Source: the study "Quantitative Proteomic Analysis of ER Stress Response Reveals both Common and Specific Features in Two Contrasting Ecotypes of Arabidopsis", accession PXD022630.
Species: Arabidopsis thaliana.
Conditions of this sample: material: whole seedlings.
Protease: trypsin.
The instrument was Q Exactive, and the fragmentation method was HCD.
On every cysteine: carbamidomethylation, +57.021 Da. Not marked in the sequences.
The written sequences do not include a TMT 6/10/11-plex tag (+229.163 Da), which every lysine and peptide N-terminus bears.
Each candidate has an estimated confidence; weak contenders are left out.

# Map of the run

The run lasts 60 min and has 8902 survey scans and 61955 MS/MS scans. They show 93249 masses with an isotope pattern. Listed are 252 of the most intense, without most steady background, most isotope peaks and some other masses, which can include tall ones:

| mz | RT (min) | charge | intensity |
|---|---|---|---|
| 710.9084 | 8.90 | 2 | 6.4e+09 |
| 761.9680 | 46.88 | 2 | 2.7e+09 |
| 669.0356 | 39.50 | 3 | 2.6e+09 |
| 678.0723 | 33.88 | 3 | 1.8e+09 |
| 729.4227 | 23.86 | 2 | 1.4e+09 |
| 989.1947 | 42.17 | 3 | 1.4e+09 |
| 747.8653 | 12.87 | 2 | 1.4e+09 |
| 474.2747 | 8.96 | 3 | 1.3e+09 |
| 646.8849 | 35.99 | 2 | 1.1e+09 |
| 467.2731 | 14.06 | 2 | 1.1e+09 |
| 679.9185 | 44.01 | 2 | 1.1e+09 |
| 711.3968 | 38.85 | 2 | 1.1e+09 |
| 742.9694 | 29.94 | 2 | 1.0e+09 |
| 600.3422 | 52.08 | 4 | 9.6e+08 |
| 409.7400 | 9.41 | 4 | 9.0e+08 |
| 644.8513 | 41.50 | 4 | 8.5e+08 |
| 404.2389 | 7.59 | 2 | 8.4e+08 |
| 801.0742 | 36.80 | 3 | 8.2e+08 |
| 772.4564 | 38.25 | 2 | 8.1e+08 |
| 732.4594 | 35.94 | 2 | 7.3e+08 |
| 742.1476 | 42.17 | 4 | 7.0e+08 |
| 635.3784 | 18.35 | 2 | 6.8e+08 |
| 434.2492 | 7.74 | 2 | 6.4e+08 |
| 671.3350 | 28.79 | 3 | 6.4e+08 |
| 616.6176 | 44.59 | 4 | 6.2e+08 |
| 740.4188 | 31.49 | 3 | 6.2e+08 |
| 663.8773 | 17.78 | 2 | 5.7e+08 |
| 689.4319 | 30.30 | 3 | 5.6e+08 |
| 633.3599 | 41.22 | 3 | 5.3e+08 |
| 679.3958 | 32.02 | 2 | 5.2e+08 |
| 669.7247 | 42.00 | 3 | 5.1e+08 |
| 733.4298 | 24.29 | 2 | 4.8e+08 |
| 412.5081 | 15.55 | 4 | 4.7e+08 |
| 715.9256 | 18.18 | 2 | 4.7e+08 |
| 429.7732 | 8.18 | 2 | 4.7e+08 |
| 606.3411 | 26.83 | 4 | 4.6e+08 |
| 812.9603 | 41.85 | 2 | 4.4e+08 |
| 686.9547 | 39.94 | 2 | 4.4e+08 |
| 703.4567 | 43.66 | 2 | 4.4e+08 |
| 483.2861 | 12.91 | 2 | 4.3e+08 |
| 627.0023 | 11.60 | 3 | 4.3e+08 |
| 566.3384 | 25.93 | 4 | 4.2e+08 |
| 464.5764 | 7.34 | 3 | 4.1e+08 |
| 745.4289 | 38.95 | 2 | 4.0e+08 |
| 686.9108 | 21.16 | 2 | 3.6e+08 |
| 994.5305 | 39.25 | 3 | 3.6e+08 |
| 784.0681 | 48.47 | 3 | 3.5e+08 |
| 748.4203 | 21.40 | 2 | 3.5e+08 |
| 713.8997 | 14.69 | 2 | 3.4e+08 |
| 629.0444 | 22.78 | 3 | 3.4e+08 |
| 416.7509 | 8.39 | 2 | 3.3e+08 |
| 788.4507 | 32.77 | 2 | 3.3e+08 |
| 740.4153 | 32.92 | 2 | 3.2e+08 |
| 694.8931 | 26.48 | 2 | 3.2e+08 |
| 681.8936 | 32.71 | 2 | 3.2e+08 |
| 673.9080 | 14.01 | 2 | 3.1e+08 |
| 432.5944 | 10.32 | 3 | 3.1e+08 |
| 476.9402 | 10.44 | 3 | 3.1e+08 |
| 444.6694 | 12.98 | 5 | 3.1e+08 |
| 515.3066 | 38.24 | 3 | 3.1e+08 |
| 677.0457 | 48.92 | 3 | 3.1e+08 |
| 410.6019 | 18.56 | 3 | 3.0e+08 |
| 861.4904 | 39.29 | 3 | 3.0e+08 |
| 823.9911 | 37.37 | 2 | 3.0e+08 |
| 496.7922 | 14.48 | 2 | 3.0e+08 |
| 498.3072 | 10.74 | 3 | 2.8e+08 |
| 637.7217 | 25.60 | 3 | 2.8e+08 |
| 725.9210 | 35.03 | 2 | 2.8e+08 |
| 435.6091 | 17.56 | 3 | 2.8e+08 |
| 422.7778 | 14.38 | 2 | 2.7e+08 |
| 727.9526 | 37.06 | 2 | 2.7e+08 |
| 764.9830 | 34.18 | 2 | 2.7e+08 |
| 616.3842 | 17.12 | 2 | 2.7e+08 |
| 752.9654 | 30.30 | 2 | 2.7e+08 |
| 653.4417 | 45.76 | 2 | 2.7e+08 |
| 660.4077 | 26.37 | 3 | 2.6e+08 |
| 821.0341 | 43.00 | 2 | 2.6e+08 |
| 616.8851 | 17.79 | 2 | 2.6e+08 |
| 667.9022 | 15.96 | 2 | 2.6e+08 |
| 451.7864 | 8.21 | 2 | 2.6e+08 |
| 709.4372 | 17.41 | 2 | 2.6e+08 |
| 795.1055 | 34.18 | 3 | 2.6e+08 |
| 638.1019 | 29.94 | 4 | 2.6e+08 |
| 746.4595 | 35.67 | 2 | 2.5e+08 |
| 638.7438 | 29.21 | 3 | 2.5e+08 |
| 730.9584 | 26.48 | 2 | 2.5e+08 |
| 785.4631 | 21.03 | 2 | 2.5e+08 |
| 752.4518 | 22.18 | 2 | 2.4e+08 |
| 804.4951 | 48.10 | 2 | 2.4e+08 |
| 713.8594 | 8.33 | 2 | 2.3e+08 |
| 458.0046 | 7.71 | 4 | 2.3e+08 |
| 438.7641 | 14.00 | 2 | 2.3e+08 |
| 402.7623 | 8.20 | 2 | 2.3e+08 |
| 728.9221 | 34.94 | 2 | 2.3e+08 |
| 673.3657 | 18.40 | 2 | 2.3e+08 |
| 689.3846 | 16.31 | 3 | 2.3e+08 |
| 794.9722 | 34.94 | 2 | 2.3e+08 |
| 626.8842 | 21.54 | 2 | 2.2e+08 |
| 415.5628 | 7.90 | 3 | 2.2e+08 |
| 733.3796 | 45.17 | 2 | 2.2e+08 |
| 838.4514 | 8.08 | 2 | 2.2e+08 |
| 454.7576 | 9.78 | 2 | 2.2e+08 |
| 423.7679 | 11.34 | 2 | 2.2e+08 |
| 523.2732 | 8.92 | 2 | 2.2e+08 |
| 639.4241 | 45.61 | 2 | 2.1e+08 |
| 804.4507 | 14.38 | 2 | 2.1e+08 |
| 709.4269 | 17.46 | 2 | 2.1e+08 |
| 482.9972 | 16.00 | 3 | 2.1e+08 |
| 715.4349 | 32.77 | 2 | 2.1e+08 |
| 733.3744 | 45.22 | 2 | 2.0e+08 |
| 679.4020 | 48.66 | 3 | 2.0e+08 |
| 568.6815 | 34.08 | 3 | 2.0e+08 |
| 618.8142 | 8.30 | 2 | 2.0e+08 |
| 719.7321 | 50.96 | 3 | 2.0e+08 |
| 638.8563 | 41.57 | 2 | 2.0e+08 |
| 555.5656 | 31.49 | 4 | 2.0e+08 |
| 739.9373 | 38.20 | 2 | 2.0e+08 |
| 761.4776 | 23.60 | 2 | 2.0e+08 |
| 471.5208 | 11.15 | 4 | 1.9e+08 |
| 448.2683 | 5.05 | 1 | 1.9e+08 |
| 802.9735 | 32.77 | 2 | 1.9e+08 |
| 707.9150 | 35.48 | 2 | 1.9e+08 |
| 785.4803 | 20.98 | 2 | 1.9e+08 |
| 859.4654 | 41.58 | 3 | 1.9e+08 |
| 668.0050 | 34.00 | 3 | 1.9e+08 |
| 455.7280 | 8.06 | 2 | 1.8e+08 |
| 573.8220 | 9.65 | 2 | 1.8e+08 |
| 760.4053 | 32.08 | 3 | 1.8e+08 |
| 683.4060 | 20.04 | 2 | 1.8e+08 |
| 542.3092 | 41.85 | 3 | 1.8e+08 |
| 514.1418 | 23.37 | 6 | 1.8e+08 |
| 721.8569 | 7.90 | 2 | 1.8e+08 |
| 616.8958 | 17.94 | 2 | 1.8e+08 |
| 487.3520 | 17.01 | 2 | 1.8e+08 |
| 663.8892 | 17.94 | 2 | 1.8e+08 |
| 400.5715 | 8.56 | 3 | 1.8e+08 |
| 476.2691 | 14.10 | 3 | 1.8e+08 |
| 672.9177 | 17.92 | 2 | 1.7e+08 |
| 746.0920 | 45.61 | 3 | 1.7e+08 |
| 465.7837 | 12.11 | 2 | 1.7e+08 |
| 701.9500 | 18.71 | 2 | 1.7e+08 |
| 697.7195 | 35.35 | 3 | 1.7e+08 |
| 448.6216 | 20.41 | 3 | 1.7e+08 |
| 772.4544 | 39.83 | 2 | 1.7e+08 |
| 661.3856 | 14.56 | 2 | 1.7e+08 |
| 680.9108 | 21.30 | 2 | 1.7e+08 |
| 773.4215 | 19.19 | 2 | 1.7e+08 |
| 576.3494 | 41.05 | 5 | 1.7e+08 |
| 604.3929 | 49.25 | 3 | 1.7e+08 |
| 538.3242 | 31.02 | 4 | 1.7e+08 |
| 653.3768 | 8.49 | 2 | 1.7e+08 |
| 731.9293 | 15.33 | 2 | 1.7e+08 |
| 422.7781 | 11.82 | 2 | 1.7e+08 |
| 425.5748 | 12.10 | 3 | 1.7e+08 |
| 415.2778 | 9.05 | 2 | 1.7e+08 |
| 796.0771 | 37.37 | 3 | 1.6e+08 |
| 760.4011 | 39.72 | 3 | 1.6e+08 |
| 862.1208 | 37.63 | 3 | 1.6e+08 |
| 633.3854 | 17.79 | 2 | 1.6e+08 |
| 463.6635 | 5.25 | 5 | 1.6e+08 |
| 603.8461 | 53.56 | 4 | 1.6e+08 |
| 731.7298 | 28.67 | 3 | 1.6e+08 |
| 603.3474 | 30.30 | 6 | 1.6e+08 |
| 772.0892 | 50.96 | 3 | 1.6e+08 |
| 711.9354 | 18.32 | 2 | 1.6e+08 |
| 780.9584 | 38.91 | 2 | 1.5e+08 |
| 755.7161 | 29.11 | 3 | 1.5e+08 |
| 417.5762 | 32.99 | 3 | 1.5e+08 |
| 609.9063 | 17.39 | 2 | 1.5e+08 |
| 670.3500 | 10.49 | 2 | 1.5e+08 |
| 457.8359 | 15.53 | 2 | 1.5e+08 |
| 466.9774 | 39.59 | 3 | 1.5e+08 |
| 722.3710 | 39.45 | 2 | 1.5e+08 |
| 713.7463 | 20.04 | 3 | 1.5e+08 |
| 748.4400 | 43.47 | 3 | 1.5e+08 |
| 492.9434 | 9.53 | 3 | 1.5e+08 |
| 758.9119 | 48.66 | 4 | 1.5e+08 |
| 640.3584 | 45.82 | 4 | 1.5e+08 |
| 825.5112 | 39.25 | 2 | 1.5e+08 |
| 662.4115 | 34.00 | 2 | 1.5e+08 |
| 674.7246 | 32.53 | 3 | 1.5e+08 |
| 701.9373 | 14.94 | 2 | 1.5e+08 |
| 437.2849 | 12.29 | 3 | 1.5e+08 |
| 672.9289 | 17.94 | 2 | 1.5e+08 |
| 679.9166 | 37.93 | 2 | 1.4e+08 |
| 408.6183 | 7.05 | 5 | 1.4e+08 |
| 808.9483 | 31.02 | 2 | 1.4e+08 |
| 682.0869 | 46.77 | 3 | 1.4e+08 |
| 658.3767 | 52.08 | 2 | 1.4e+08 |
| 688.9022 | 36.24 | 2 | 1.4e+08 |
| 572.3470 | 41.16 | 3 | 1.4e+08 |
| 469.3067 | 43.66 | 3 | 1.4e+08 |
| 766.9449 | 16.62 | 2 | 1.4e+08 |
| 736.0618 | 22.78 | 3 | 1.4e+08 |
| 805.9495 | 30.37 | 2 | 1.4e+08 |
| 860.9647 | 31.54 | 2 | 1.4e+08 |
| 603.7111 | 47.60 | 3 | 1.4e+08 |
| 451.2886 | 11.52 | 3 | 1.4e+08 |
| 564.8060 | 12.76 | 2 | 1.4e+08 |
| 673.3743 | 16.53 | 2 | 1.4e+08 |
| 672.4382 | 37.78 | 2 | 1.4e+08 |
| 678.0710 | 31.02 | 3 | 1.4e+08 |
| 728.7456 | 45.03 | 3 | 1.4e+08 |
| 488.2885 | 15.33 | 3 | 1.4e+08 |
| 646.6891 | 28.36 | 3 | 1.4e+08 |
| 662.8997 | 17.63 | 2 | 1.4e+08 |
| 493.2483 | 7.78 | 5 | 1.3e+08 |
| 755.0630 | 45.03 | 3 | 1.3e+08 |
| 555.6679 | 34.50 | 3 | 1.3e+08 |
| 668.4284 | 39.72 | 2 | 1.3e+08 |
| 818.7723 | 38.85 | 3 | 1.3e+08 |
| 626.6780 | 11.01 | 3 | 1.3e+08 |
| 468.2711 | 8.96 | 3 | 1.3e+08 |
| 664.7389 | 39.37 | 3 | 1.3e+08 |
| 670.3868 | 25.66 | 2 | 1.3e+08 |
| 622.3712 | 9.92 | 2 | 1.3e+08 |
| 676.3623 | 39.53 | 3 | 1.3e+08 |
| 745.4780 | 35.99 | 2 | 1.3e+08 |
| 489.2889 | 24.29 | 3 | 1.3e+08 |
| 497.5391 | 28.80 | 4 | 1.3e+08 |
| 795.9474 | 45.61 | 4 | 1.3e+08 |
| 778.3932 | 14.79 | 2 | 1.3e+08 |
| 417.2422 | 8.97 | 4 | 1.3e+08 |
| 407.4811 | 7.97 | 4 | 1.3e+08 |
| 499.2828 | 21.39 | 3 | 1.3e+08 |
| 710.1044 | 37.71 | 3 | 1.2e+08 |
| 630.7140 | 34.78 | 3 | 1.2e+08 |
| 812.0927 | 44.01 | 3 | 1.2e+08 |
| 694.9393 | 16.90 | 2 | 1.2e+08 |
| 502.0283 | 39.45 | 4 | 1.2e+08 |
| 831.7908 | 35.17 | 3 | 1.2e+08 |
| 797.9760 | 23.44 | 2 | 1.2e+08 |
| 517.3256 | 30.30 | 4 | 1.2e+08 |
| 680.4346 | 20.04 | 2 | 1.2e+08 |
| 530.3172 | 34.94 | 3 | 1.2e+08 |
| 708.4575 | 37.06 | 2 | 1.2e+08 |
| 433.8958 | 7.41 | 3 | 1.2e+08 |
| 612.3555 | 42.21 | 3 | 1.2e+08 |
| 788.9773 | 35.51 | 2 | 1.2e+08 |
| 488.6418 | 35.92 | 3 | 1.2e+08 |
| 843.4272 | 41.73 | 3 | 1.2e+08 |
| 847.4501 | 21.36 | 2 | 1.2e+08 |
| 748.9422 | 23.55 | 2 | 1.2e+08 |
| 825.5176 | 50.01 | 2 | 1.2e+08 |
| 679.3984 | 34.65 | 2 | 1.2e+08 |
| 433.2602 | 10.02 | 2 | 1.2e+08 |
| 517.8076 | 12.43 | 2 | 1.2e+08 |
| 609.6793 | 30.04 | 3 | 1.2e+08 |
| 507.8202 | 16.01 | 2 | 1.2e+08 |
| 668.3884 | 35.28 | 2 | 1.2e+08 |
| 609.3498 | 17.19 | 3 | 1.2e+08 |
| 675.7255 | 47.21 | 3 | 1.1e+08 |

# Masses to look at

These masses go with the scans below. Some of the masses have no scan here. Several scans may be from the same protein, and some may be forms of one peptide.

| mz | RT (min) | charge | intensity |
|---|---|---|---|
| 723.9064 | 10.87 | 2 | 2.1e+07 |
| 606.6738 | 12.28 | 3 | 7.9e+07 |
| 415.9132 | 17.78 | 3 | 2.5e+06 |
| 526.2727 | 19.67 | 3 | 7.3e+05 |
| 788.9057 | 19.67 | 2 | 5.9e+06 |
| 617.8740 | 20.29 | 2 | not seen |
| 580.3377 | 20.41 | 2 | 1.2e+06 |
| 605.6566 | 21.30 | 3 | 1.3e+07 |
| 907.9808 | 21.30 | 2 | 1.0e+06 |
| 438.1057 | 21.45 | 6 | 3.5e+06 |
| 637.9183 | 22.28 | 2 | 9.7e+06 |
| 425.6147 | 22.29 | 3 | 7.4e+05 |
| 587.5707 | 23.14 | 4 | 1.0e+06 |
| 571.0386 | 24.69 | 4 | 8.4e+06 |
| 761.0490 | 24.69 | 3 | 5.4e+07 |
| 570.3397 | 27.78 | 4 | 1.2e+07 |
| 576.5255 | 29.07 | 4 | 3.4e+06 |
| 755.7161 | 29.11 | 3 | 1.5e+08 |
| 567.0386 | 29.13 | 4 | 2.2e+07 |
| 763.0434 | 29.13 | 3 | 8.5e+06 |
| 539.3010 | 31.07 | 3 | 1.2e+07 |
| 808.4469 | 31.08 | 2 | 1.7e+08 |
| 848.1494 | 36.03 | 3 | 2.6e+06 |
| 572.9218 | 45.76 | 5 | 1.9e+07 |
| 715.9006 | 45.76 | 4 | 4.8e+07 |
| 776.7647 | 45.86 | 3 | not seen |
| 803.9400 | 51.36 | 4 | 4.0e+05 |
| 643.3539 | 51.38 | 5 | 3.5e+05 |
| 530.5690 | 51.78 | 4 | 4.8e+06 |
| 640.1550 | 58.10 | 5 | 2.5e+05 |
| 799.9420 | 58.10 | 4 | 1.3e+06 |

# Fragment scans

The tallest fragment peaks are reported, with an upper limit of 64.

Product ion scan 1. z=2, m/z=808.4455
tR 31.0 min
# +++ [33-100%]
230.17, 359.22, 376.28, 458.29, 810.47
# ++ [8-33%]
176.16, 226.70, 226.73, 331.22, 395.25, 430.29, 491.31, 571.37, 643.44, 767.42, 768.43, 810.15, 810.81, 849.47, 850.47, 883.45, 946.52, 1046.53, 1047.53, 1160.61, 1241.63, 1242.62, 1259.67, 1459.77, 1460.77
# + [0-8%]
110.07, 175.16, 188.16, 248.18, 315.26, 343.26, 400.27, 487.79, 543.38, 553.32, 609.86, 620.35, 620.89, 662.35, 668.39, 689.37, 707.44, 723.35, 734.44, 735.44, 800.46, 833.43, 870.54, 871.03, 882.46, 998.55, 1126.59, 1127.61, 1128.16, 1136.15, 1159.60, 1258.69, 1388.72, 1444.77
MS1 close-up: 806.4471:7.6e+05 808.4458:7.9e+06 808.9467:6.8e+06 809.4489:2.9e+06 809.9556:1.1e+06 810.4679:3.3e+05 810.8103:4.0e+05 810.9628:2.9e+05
Rank 1: EVLYDFEDK
Confidence in the match: 0.99
Source protein: Serine hydroxymethyltransferase 1, mitochondrial (SHM1, Q9SZJ5)
Peak labels: tag ion = 230.17, a1 = 331.22, b1 = 359.22, y1 = 376.28, a2 = 430.29, b2 = 458.29, y2 = 491.31, a3 = 543.38, b3 = 571.37, y3 = 620.35, b4 = 734.44, y4 = 767.42, b5 = 849.47, y5 = 882.46

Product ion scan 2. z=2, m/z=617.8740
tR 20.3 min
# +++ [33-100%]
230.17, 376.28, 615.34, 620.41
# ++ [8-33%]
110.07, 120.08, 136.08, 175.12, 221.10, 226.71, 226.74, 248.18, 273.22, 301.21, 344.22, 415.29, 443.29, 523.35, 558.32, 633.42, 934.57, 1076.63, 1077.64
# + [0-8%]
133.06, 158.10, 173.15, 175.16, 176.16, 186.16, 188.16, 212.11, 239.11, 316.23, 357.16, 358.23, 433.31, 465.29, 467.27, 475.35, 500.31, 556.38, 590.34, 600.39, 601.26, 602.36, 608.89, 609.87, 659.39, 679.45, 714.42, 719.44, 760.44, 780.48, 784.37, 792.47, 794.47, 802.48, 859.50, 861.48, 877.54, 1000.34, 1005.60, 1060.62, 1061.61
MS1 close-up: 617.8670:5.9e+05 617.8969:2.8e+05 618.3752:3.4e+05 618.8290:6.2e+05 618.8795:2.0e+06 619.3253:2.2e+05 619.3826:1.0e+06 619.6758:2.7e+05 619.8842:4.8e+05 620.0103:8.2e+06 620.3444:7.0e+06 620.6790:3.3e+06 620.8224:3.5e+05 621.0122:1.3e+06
Rank 1: NVGDPFK
Confidence in the match: 0.99
Source protein: Aldehyde dehydrogenase family 2 member B7, mitochondrial (ALDH2B7, Q8S528)
Peak labels: immonium F = 120.08, tag ion = 230.17, a1 = 316.23, b1 = 344.22, y1 = 376.28, a2 = 415.29, b2 = 443.29, b3 = 500.31, y2 = 523.35, b4 = 615.34, y3 = 620.41

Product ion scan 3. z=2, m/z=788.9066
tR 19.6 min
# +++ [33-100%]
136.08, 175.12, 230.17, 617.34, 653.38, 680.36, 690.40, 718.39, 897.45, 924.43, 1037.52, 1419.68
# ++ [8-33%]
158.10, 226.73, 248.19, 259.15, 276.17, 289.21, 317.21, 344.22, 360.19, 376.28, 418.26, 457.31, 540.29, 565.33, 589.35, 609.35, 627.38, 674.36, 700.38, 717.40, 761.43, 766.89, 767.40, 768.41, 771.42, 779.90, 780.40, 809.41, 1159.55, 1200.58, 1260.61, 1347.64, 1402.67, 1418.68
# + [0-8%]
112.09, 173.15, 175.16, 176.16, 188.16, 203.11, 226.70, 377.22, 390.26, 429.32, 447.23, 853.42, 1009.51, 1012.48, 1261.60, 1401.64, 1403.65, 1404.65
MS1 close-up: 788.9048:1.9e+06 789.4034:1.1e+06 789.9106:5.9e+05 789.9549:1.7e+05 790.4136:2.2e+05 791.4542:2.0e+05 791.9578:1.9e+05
Rank 1: STFDEDLYTTR
Confidence in the match: 0.99
Source protein: Polyadenylate-binding protein-interacting protein 4 (CID4, Q94AM9)
Peak labels: immonium R-NH3 = 112.09, immonium Y = 136.08, y1-NH3 = 158.10, y1 = 175.12, internal-TT = 203.11, tag ion = 230.17, y2-NH3 = 259.15, y2 = 276.17, a1 = 289.21, b1 = 317.21, y3-NH3 = 360.19, y3 = 377.22, a2 = 390.26, b2 = 418.26, y4 = 540.29, b3 = 565.33, y5 = 653.38, b4 = 680.36, y6 = 768.41, p-H2O++ = 779.90, p-NH3++ = 780.40, b5 = 809.41, y7 = 897.45, b6 = 924.43, a7 = 1009.51, y8 = 1012.48, b7 = 1037.52, y9 = 1159.55, b8 = 1200.58, y10 = 1260.61, y10 isotope = 1261.60, b10 = 1402.67, b10 isotope = 1403.65, b10 2nd isotope = 1404.65

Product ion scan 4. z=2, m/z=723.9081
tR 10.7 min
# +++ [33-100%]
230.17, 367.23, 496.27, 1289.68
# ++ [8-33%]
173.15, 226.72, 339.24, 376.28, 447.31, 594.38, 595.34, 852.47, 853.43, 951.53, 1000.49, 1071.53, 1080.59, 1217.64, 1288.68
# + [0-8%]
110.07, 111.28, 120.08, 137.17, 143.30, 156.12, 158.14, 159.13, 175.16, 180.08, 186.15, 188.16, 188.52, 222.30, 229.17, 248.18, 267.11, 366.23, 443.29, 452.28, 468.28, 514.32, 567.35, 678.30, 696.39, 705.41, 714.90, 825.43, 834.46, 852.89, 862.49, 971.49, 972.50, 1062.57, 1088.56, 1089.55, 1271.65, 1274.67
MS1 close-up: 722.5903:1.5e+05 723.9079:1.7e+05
Rank 1: HEVEEFAK
Confidence in the match: 0.99
Source protein: Serine hydroxymethyltransferase 1, mitochondrial (SHM1, Q9SZJ5)
Peak labels: immonium H = 110.07, immonium F = 120.08, tag ion = 230.17, a1 = 339.24, b1 = 367.23, y1 = 376.28, y2 = 447.31, a2 = 468.28, b2 = 496.27, a3 = 567.35, y3 = 594.38, b3 = 595.34, y4-H2O = 705.41, p-H2O++ = 714.90, a5 = 825.43, y5-H2O = 834.46, y5 = 852.47, b5 = 853.43, y6 = 951.53, a6 = 972.50, b6 = 1000.49, y7-H2O = 1062.57, b7 = 1071.53, y7 = 1080.59

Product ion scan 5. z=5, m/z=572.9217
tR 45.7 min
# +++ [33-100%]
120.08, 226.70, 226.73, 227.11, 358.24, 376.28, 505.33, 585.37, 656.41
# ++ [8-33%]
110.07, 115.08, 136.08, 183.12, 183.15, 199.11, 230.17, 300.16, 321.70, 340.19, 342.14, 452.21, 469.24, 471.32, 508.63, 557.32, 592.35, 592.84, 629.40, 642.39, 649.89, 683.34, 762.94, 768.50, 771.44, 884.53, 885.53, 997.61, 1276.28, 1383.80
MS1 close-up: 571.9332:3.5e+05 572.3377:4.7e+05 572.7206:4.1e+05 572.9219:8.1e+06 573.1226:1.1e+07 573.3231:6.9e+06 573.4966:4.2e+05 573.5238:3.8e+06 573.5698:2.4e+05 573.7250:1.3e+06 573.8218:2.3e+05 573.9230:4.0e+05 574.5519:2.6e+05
Rank 1: QLNAPLEEVDPEIADIIEHEK
Confidence in the match: 0.99
Source protein: Serine hydroxymethyltransferase 1, mitochondrial (SHM1, Q9SZJ5)
Peak labels: immonium H = 110.07, internal-PE-CO = 199.11, internal-PE = 227.11, tag ion = 230.17, internal-IAD = 300.16, y3++ = 321.70, internal-PLE = 340.19, internal-DPE = 342.14, b1 = 358.24, y1 = 376.28, internal-PLEE = 469.24, b2 = 471.32, y2 = 505.33, b3 = 585.37, y8++ = 592.35, y3 = 642.39, b4 = 656.41, internal-PLEEVD = 683.34, y4 = 771.44, y5 = 884.53, y5 isotope = 885.53, y6 = 997.61

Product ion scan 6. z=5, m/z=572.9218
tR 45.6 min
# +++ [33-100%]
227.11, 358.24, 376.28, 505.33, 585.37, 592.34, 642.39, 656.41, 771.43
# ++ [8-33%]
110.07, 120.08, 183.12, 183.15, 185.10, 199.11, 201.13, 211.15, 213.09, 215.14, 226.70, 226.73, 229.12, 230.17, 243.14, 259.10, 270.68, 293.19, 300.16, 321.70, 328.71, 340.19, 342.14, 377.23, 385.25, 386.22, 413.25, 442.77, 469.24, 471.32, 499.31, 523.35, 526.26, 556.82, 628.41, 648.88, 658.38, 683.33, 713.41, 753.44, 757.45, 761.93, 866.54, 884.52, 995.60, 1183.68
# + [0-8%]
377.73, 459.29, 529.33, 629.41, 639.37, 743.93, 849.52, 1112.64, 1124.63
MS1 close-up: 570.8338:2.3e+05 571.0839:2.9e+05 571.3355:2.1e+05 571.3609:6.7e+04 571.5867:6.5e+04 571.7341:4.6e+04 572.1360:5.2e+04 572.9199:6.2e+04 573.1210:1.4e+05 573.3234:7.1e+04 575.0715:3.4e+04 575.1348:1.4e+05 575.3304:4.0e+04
The same precursor as scan 5 and at about the same time. Shared peaks include that scan's b4, y1, y2, y3, y3++, y4, y5 and y8++.
Rank 1: QLNAPLEEVDPEIADIIEHEK
Confidence in the match: 0.99
Source protein: Serine hydroxymethyltransferase 1, mitochondrial (SHM1, Q9SZJ5)
Peak labels: immonium H = 110.07, internal-PL-CO = 183.15, internal-DP-CO = 185.10, internal-PE-CO = 199.11, internal-EV-CO = 201.13, internal-PL = 211.15, internal-DP = 213.09, internal-LE-CO = 215.14, internal-PE = 227.11, internal-EV = 229.12, tag ion = 230.17, internal-LE = 243.14, internal-EE = 259.10, internal-IAD = 300.16, y3++ = 321.70, internal-PLE = 340.19, internal-DPE = 342.14, b1 = 358.24, y1 = 376.28, y4++ = 386.22, internal-IADI = 413.25, y5++ = 442.77, internal-PLEE = 469.24, b2 = 471.32, y6++ = 499.31, y2 = 505.33, internal-PEIAD = 526.26, y7++ = 556.82, b3 = 585.37, y8++ = 592.34, a4 = 628.41, a4 isotope = 629.41, b4-NH3 = 639.37, y3 = 642.39, y9++ = 648.88, b4 = 656.41, internal-PLEEVD = 683.33, y10++ = 713.41, y11++ = 761.93, y4 = 771.43, b6-NH3 = 849.52, b6 = 866.54, y5 = 884.52, b7 = 995.60, y7 = 1112.64, b8 = 1124.63, y8 = 1183.68

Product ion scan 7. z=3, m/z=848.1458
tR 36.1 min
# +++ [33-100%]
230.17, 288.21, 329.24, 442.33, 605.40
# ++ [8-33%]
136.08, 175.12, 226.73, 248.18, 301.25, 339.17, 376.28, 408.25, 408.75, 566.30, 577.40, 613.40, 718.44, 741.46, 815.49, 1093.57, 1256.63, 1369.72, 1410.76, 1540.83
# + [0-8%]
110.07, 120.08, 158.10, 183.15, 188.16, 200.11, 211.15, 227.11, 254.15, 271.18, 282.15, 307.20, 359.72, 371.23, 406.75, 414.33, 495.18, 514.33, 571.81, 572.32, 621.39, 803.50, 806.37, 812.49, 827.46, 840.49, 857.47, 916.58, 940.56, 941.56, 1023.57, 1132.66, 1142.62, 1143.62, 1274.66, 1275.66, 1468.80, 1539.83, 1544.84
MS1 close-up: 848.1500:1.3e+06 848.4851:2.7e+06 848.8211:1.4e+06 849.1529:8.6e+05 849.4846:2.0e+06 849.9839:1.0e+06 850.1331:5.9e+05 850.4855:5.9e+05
Rank 1: ANVVQAQSDMLEIVPPGTSK
Confidence in the match: 0.99
Source protein: Endoribonuclease YBEY, chloroplastic (YBEY, Q8L5Z4)
Peak labels: tag ion = 230.17, y5++ = 359.72, y1 = 376.28, y6++ = 408.25, y6++ isotope = 408.75, b3 = 514.33, b4 = 613.40, y4 = 621.39, y5 = 718.44, b5 = 741.46, b6 = 812.49, y6 = 815.49, b7 = 940.56, b7 isotope = 941.56, b9 = 1142.62, b9 isotope = 1143.62, b10-NH3 = 1256.63, b11-NH3 = 1369.72

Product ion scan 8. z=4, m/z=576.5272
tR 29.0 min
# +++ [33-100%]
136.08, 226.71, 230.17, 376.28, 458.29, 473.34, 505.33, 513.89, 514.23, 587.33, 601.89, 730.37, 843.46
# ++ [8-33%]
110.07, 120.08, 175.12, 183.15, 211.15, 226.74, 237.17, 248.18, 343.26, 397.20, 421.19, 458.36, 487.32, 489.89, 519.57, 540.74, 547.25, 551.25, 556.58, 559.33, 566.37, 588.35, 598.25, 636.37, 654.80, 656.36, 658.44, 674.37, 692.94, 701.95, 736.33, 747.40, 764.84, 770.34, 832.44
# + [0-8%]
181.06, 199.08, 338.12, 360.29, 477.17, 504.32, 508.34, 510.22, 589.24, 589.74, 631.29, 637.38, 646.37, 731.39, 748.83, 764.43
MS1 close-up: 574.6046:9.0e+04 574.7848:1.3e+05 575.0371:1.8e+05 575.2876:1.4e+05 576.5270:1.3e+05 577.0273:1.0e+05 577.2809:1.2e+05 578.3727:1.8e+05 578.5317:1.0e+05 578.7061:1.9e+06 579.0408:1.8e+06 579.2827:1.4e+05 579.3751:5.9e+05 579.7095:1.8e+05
Rank 1: LDESTGYIDYDQMEK, carrying a calcium ion in place of two protons (+37.947 Da) at an undetermined site
Confidence in the match: 0.90
Source protein: Serine hydroxymethyltransferase 1, mitochondrial (SHM1, Q9SZJ5)
Peak labels: immonium Y = 136.08, tag ion = 230.17, b1 = 343.26, y1 = 376.28, b2 = 458.29, y2-H2O = 487.32, y2 = 505.33, y6++ = 540.74, a3 = 559.33, b3 = 587.33, y7-H2O++ = 589.24, y7-NH3++ = 589.74, y7++ = 598.25, y3 = 636.37, y3 isotope = 637.38, a4 = 646.37, y8++ = 654.80, b4-H2O = 656.36, b4 = 674.37, y9++ = 736.33, y4-NH3 = 747.40, y4 = 764.43, y10++ = 764.84, b6 = 832.44

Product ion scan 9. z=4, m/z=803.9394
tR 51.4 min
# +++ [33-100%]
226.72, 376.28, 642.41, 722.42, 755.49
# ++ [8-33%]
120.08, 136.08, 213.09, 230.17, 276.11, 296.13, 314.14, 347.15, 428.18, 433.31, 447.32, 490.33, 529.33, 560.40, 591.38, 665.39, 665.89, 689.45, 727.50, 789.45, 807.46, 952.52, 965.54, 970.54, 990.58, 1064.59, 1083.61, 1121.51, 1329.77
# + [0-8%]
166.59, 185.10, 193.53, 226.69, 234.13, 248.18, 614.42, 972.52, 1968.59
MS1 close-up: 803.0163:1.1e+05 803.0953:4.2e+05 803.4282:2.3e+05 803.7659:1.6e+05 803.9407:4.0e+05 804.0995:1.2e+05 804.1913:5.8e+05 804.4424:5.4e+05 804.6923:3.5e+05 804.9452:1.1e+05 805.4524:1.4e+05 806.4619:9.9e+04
Rank 1: GLELIPSENFTSVSVM(+15.99)QAVGSVMTNK
Confidence in the match: 0.90
Source protein: Serine hydroxymethyltransferase 1, mitochondrial (SHM1, Q9SZJ5)
Peak labels: immonium F = 120.08, internal-PS = 185.10, tag ion = 230.17, internal-M(+15.99)Q = 276.11, internal-PSE-H2O = 296.13, internal-PSE = 314.14, internal-M(+15.99)QA = 347.15, y1 = 376.28, internal-PSEN = 428.18, y2 = 490.33, b3 = 529.33, y3 = 591.38, a4 = 614.42, b4 = 642.41, y4 = 722.42, a5 = 727.50, b5 = 755.49, y7 = 965.54, y8 = 1064.59, b10 = 1329.77

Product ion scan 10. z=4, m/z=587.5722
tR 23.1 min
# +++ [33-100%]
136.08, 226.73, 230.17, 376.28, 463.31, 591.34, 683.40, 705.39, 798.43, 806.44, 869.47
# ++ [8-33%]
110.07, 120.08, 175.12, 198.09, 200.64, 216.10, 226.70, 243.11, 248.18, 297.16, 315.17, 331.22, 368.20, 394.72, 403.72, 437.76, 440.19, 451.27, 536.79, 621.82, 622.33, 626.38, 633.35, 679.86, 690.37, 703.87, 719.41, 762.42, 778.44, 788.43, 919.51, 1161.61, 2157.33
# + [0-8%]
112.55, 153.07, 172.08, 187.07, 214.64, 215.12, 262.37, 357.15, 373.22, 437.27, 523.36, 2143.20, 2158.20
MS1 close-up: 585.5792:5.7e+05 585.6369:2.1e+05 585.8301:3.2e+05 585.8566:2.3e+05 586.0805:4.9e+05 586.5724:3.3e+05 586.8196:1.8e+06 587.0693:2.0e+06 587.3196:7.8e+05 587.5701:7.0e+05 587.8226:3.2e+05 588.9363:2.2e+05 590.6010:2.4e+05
Rank 1: TPYNTLGGGANTVADGYSK as its M+3 isotope
Confidence in the match: 0.95
Source protein: Aquaporin PIP2-7 (PIP2-7, P93004)
Peak labels: immonium Y = 136.08, internal-GGG = 172.08, internal-AD = 187.07, internal-NT-H2O = 198.09, internal-NT = 216.10, tag ion = 230.17, internal-GAN = 243.11, internal-NTV-H2O = 297.16, internal-NTV = 315.17, b1 = 331.22, y1 = 376.28, y2 = 463.31, b3 = 591.34, y3 = 626.38, y4 = 683.40, b4 = 705.39, a5 = 778.44, b5-H2O = 788.43, y5 = 798.43, b5 = 806.44, y6 = 869.47, b6 = 919.51, b10 = 1161.61

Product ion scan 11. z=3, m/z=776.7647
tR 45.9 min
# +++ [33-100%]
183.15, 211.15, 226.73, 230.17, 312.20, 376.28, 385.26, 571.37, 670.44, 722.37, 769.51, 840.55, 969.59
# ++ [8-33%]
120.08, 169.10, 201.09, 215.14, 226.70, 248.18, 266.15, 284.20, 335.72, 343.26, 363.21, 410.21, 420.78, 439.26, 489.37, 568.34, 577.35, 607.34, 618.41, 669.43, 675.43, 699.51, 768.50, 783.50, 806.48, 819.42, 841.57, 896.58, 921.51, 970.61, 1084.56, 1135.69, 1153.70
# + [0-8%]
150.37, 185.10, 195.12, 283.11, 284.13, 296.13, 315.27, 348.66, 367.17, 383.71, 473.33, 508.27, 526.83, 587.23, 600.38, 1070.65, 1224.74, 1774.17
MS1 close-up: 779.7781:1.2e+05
Rank 1: DYVDPPPAPLLDMGELK
Confidence in the match: 0.99
Source protein: Aquaporin PIP2-7 (PIP2-7, P93004)
Peak labels: tag ion = 230.17, internal-PPA = 266.15, internal-PPPA = 363.21, y1 = 376.28, internal-PLLD = 439.26, y2 = 489.37, b2 = 508.27, b3 = 607.34, y3 = 618.41, y4 = 675.43, b4 = 722.37, y5 = 806.48, b5 = 819.42, y6 = 921.51, b8 = 1084.56

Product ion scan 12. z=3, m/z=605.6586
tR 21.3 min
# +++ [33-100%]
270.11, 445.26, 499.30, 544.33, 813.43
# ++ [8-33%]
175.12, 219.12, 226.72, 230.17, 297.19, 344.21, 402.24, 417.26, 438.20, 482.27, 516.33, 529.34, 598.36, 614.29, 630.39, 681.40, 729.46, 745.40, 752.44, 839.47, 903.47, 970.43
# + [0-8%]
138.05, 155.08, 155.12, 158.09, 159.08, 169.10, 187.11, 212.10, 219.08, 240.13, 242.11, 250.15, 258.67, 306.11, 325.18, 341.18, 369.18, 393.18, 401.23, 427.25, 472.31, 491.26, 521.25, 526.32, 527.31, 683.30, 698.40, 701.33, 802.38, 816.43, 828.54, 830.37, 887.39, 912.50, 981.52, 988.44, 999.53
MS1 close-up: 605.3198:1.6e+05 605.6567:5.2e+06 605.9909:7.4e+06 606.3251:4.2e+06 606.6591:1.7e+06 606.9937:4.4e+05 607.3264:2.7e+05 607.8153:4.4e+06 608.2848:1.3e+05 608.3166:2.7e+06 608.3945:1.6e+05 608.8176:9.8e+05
Rank 1: NTVPGDVSAM(+15.99)VPGGIR
Confidence in the match: 0.90
Source protein: Serine hydroxymethyltransferase 1, mitochondrial (SHM1, Q9SZJ5) (or a close relative)
Peak labels: internal-PG = 155.08, y1-NH3 = 158.09, internal-SA = 159.08, internal-VS-H2O = 169.10, y1 = 175.12, internal-VS = 187.11, internal-PGG = 212.10, internal-AM(+15.99) = 219.08, tag ion = 230.17, y5++ = 250.15, internal-PGD = 270.11, internal-SAM(+15.99) = 306.11, internal-PGGI = 325.18, b1 = 344.21, internal-VPGD = 369.18, y4 = 402.24, a2 = 417.26, b2-H2O = 427.25, b2 = 445.26, y5-NH3 = 482.27, y15+++ = 491.26, y5 = 499.30, a3 = 516.33, b3-H2O = 526.32, b3-H2O isotope = 527.31, b3 = 544.33, y6 = 598.36, y7-CH4SO = 681.40, b5 = 698.40, y7 = 745.40, y8-CH4SO = 752.44, b6 = 813.43, y8 = 816.43, y9-CH4SO = 839.47, y9 = 903.47, b7 = 912.50, b8-H2O = 981.52, b8 = 999.53

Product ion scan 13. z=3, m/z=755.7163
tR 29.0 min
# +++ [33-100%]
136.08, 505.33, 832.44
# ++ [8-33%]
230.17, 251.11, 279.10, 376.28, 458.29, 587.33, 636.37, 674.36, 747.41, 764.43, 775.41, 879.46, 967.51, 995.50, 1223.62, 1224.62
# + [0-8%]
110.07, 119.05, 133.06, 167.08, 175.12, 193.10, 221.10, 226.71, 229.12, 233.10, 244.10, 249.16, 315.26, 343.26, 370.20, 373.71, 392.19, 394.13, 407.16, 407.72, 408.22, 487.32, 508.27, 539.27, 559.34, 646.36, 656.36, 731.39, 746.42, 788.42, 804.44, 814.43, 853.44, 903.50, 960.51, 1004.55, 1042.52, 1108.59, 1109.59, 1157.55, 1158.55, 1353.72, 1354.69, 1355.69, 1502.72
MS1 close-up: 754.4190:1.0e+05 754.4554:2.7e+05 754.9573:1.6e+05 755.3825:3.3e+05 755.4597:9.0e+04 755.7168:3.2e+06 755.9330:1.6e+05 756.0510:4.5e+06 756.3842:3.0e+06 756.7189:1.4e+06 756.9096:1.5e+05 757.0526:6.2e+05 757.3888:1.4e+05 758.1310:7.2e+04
Relative to scan 8, the neutral mass is about 37.95 Da lighter. Shared peaks include that scan's b2, b3, b4, b6, y1, y2, y3 and y4.
Rank 1: LDESTGYIDYDQMEK
Confidence in the match: 0.99
Source protein: Serine hydroxymethyltransferase 1, mitochondrial (SHM1, Q9SZJ5)
Peak labels: immonium Y = 136.08, internal-GY-CO = 193.10, internal-GY = 221.10, internal-ID = 229.12, tag ion = 230.17, internal-DQ = 244.10, internal-DY-CO = 251.11, internal-DY = 279.10, a1 = 315.26, b1 = 343.26, y4-H2O++ = 373.71, y1 = 376.28, internal-YID = 392.19, internal-DYD = 394.13, internal-YDQ = 407.16, b2 = 458.29, y2-H2O = 487.32, y2 = 505.33, a3 = 559.34, b3 = 587.33, y3 = 636.37, a4 = 646.36, b4-H2O = 656.36, b4 = 674.36, y4-H2O = 746.42, y4-NH3 = 747.41, y4 = 764.43, b5 = 775.41, a6 = 804.44, b6-H2O = 814.43, b6 = 832.44, y5 = 879.46, a7 = 967.51, b7 = 995.50, y6 = 1042.52, b8 = 1108.59, b8 isotope = 1109.59, y7 = 1157.55, b9 = 1223.62, b9 isotope = 1224.62

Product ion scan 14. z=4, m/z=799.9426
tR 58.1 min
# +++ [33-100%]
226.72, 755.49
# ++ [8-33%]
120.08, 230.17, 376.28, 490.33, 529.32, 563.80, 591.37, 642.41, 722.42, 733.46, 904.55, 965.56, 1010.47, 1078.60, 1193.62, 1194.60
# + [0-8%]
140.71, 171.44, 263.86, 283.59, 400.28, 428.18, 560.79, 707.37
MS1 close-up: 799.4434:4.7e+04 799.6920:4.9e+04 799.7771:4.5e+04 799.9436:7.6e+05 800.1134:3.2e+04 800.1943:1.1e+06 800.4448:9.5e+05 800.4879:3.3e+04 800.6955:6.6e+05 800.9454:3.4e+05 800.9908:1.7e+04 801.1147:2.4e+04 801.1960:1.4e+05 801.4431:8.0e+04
Against scan 9, this peptide measures about 15.99 Da lighter. Recurring here: that scan's b3, b4, b5, y1, y2, y3, y4 and y7.
Rank 1: GLELIPSENFTSVSVMQAVGSVMTNK
Confidence in the match: 0.90
Source protein: Serine hydroxymethyltransferase 1, mitochondrial (SHM1, Q9SZJ5)
Peak labels: immonium F = 120.08, tag ion = 230.17, y1 = 376.28, b2 = 400.28, internal-PSEN = 428.18, y2 = 490.33, b3 = 529.32, y3 = 591.37, b4 = 642.41, y4 = 722.42, b5 = 755.49, y7 = 965.56

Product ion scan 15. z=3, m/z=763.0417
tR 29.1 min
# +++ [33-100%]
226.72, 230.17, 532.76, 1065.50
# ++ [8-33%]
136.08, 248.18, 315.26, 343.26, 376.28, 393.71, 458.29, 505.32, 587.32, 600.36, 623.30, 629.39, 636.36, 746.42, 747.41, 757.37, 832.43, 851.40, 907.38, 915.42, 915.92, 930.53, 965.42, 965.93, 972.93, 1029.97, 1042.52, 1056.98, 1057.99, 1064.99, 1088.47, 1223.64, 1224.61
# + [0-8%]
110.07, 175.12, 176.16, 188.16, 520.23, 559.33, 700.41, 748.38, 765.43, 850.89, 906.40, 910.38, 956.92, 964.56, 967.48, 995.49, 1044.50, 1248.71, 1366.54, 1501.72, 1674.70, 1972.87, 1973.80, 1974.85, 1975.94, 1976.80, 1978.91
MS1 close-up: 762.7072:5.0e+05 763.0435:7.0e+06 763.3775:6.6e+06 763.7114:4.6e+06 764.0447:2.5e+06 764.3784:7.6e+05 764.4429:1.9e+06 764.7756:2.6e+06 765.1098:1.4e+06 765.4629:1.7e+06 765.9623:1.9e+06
Rank 1: no peptide assigned

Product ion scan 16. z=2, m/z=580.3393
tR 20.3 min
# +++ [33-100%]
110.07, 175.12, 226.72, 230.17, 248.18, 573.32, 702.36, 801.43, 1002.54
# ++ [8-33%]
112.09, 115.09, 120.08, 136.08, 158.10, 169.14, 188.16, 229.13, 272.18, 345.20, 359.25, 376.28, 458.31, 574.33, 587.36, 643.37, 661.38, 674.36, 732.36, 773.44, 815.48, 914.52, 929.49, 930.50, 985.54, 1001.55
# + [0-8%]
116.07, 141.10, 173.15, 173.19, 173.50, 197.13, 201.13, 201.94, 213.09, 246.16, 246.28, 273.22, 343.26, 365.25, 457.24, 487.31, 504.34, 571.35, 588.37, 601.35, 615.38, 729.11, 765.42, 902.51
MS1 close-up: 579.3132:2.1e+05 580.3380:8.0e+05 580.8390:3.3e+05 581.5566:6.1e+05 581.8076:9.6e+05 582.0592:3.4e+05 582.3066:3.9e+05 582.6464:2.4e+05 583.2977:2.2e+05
Rank 1: DLDEVIAR
Confidence in the match: 0.99
Source protein: Aldehyde dehydrogenase family 2 member B7, mitochondrial (ALDH2B7, Q8S528)
Peak labels: immonium R-NH3 = 112.09, y1-NH3 = 158.10, y1 = 175.12, y2-NH3 = 229.13, tag ion = 230.17, y2 = 246.16, b1 = 345.20, y3 = 359.25, internal-LDEV = 457.24, y4 = 458.31, b3 = 573.32, y5 = 587.36, y5 isotope = 588.37, a4 = 674.36, b4 = 702.36, a5 = 773.44, b5 = 801.43, y7 = 815.48, b6 = 914.52, b7 = 985.54

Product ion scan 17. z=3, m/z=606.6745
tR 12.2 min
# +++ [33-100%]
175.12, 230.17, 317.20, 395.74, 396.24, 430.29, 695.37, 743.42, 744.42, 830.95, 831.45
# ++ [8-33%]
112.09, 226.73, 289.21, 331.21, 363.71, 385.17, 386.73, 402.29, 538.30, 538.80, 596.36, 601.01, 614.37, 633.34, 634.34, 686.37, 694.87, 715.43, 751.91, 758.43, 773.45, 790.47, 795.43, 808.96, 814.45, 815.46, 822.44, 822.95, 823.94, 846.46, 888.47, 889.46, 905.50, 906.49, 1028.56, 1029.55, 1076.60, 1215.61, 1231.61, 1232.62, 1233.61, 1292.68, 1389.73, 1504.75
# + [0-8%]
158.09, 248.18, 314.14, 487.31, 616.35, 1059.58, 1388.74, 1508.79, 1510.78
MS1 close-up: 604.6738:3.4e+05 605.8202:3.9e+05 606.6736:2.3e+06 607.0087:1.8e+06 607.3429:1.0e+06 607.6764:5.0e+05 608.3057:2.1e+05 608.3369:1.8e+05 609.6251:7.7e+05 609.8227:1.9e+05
Rank 1: SLPSEAVDEKER
Confidence in the match: 0.90
Source protein: Serine hydroxymethyltransferase 1, mitochondrial (SHM1, Q9SZJ5)
Peak labels: immonium R-NH3 = 112.09, y1-NH3 = 158.09, y1 = 175.12, tag ion = 230.17, a1 = 289.21, internal-PSE = 314.14, b1 = 317.20, y3++ = 331.21, internal-PSEA = 385.17, y4-H2O++ = 386.73, y4++ = 395.74, y4++ isotope = 396.24, a2 = 402.29, b2 = 430.29, y7++ = 538.30, b4-H2O = 596.36, p-NH3+++ = 601.01, b4 = 614.37, internal-EKE = 616.35, y10++ = 694.87, a5 = 715.43, b5 = 743.42, y4 = 790.47, b6 = 814.45, y5-NH3 = 888.47, y5-NH3 isotope = 889.46, y5 = 905.50, b8 = 1028.56, y10 = 1388.74

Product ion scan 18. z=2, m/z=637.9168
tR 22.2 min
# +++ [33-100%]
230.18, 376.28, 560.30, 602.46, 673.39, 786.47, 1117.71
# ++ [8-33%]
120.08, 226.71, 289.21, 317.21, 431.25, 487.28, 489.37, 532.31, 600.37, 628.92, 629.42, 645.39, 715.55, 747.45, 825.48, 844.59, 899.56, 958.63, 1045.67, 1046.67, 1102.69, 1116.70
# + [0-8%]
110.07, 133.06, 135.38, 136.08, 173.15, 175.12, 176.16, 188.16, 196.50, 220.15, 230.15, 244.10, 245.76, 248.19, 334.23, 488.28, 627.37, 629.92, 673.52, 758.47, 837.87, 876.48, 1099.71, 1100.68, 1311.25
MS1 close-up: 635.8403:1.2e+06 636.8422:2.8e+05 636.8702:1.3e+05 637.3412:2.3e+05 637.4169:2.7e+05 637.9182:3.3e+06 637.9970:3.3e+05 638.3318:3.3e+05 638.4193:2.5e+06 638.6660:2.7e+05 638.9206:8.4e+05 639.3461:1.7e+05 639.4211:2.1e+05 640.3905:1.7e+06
Rank 1: SNEILIK
Confidence in the match: 0.99
Source protein: GroES-like zinc-binding alcohol dehydrogenase family protein (HER2, F4KAS6)
Peak labels: tag ion = 230.18, internal-NE = 244.10, a1 = 289.21, b1 = 317.21, y1 = 376.28, b2 = 431.25, y2 = 489.37, a3 = 532.31, b3 = 560.30, y3 = 602.46, p-H2O++ = 628.92, a4 = 645.39, b4 = 673.39, y4 = 715.55, a5 = 758.47, b5 = 786.47, y5 = 844.59, b6 = 899.56, y6 = 958.63

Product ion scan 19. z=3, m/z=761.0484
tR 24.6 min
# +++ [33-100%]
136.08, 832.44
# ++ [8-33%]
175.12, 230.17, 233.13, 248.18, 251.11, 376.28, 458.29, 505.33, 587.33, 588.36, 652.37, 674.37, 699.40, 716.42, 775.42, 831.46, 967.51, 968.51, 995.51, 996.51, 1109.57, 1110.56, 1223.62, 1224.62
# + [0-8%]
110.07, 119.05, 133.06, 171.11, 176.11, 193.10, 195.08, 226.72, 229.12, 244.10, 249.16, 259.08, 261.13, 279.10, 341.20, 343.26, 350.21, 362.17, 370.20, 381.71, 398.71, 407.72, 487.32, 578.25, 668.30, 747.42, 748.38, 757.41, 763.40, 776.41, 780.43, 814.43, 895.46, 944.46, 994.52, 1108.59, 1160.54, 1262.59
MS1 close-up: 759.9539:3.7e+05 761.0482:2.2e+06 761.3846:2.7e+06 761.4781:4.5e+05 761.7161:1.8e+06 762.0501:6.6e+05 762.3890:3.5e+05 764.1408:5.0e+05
Relative to scan 13, the neutral mass is about 16.00 Da heavier. Recurring here: that scan's b4, b5, b6, b7, b8, b9, y1 and y2. Moved by the same mass: that scan's y3 to 652.37, y4 to 780.43, y5 to 895.46.
Rank 1: LDESTGYIDYDQM(+15.99)EK
Confidence in the match: 0.99
Source protein: Serine hydroxymethyltransferase 1, mitochondrial (SHM1, Q9SZJ5)
Peak labels: immonium Y = 136.08, internal-ID = 229.12, tag ion = 230.17, internal-DQ = 244.10, internal-DY-CO = 251.11, internal-DY = 279.10, b1 = 343.26, y1 = 376.28, y4-H2O++ = 381.71, b2 = 458.29, y2-H2O = 487.32, y2 = 505.33, b3 = 587.33, y3-CH4SO = 588.36, y3 = 652.37, b4 = 674.37, y4-CH4SO = 716.42, a5 = 747.42, b5-H2O = 757.41, y4-NH3 = 763.40, b5 = 775.42, b5 isotope = 776.41, y4 = 780.43, b6-H2O = 814.43, y5-CH4SO = 831.46, b6 = 832.44, y5 = 895.46, a7 = 967.51, a7 isotope = 968.51, y6-CH4SO = 994.52, b7 = 995.51, b7 isotope = 996.51, b8 = 1108.59, b9 = 1223.62, b9 isotope = 1224.62

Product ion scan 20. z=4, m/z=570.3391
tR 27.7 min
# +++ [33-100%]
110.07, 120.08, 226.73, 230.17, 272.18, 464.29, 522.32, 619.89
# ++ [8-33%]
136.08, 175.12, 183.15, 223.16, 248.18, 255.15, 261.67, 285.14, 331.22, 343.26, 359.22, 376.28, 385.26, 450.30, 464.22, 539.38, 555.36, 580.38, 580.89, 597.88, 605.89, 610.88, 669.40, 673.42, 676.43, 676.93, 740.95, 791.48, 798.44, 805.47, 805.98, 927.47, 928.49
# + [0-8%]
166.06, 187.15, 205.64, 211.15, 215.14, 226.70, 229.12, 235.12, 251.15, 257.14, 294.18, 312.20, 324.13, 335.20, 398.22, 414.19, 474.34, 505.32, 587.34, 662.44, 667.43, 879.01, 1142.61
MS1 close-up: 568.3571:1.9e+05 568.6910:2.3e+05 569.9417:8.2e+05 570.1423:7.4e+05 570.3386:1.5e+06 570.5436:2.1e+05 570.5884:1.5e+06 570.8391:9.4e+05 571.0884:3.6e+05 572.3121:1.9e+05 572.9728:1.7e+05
Rank 1: EPNKPLTIEEFHIPR
Confidence in the match: 0.99
Source protein: GroES-like zinc-binding alcohol dehydrogenase family protein (HER2, F4KAS6)
Peak labels: immonium H = 110.07, immonium F = 120.08, y1 = 175.12, internal-PL-CO = 183.15, internal-LT-CO = 187.15, internal-PL = 211.15, internal-LT = 215.14, internal-HI-CO = 223.16, tag ion = 230.17, internal-HI = 251.15, y2-NH3 = 255.15, internal-FH-CO = 257.14, y4++ = 261.67, y2 = 272.18, internal-FH = 285.14, internal-PLT-H2O = 294.18, internal-PLT = 312.20, a1 = 331.22, y5++ = 335.20, b1 = 359.22, y3 = 385.26, internal-FHI = 398.22, internal-EFH = 414.19, b4++ = 464.29, y4 = 522.32, b7-H2O++ = 610.88, b7++ = 619.89, b8-H2O++ = 667.43, y5 = 669.40, b8++ = 676.43, b8++ isotope = 676.93, b9++ = 740.95, y6 = 798.44, b10++ = 805.47, b10++ isotope = 805.98, b11++ = 879.01, y7 = 927.47, y7 isotope = 928.49

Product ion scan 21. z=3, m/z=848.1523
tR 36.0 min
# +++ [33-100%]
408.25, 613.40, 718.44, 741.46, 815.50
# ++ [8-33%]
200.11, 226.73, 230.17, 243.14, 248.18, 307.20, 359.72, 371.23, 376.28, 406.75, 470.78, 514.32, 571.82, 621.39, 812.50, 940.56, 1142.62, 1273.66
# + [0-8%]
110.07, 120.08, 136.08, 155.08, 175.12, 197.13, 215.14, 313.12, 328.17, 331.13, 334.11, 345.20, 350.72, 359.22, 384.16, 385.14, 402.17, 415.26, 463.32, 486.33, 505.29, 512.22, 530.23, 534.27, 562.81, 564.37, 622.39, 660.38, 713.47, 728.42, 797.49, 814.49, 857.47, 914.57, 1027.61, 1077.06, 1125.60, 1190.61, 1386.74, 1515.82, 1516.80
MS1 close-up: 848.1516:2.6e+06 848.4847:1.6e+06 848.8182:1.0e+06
The same precursor as scan 7 and at about the same time. Recurring here: that scan's b7, b9, y1, y4, y5, y5++, y6 and y6++.
Rank 1: ANVVQAQSDMLEIVPPGTSK
Confidence in the match: 0.99
Source protein: Endoribonuclease YBEY, chloroplastic (YBEY, Q8L5Z4)
Peak labels: internal-PG = 155.08, internal-VP = 197.13, internal-QA = 200.11, internal-LE-CO = 215.14, tag ion = 230.17, internal-LE = 243.14, internal-QSD-H2O = 313.12, internal-QAQ = 328.17, internal-QSD = 331.13, internal-SDM = 334.11, y5-H2O++ = 350.72, y5++ = 359.72, y1 = 376.28, internal-AQSD = 402.17, y6++ = 408.25, b2 = 415.26, y2 = 463.32, a3 = 486.33, b3 = 514.32, y3 = 564.37, b4 = 613.40, y4 = 621.39, y4 isotope = 622.39, a5 = 713.47, y5 = 718.44, b5 = 741.46, y6-H2O = 797.49, b6 = 812.50, y6 = 815.50, y14-NH3++ = 857.47, y7 = 914.57, b7 = 940.56, b8 = 1027.61, b9-NH3 = 1125.60, b9 = 1142.62, b10 = 1273.66, b11 = 1386.74

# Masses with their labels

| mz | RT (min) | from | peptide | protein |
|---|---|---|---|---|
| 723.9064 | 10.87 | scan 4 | HEVEEFAK | SHM1 |
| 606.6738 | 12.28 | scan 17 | SLPSEAVDEKER | SHM1 |
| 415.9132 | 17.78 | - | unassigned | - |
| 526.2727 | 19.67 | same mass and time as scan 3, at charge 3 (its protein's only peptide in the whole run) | STFDEDLYTTR | CID4 (rests on one peptide) |
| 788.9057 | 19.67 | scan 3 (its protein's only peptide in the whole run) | STFDEDLYTTR | CID4 (rests on one peptide) |
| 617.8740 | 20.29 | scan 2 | NVGDPFK | ALDH2B7 |
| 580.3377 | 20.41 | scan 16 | DLDEVIAR | ALDH2B7 |
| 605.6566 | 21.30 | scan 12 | NTVPGDVSAM(+15.99)VPGGIR | SHM1 (or a close relative) |
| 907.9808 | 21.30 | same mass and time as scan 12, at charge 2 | NTVPGDVSAM(+15.99)VPGGIR | SHM1 (or a close relative) |
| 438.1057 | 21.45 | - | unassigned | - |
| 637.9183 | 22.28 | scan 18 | SNEILIK | HER2 |
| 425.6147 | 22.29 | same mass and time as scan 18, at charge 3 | SNEILIK | HER2 |
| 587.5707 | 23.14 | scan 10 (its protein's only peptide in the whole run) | TPYNTLGGGANTVADGYSK as its M+3 isotope | PIP2-7 (rests on one peptide) |
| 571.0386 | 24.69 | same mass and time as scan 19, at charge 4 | LDESTGYIDYDQM(+15.99)EK | SHM1 |
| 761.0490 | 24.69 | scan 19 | LDESTGYIDYDQM(+15.99)EK | SHM1 |
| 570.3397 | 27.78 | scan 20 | EPNKPLTIEEFHIPR | HER2 |
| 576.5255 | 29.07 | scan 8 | LDESTGYIDYDQMEK and a calcium ion in place of two protons (+37.947 Da), position not fixed by the fragments | SHM1 |
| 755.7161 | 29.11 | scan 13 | LDESTGYIDYDQMEK | SHM1 |
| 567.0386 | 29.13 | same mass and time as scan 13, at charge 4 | LDESTGYIDYDQMEK | SHM1 |
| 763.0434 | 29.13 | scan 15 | unassigned | - |
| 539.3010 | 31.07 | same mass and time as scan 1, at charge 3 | EVLYDFEDK | SHM1 |
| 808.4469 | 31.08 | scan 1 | EVLYDFEDK | SHM1 |
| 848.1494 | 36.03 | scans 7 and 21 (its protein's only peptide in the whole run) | ANVVQAQSDMLEIVPPGTSK | YBEY (rests on one peptide) |
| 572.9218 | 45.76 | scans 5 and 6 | QLNAPLEEVDPEIADIIEHEK | SHM1 |
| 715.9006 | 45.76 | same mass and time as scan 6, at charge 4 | QLNAPLEEVDPEIADIIEHEK | SHM1 |
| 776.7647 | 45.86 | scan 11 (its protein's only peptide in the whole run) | DYVDPPPAPLLDMGELK | PIP2-7 (rests on one peptide) |
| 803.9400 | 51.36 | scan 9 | GLELIPSENFTSVSVM(+15.99)QAVGSVMTNK | SHM1 |
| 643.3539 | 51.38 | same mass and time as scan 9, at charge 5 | GLELIPSENFTSVSVM(+15.99)QAVGSVMTNK | SHM1 |
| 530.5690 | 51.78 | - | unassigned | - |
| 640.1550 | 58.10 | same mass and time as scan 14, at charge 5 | GLELIPSENFTSVSVMQAVGSVMTNK | SHM1 |
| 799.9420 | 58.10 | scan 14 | GLELIPSENFTSVSVMQAVGSVMTNK | SHM1 |

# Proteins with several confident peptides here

- Scans 1, 4, 5, 6, 8, 9, 12, 13, 14, 17 and 19: 7 peptides of Serine hydroxymethyltransferase 1, mitochondrial (SHM1, Q9SZJ5). These scans cover residues 31-42, 50-70, 76-101, 203-217, 311-319, 415-430 and 494-501 of its 517 residues. 1 of the peptides could also come from a close relative.
- Scans 2 and 16: 2 peptides of Aldehyde dehydrogenase family 2 member B7, mitochondrial (ALDH2B7, Q8S528). These scans cover residues 363-369 and 445-452 of its 534 residues.
- Scans 10 and 11: 2 peptides of Aquaporin PIP2-7 (PIP2-7, P93004). These scans cover residues 16-32 and 142-160 of its 280 residues.
- Scans 18 and 20: 2 peptides of GroES-like zinc-binding alcohol dehydrogenase family protein (HER2, F4KAS6). These scans cover residues 63-77 and 80-86 of its 427 residues.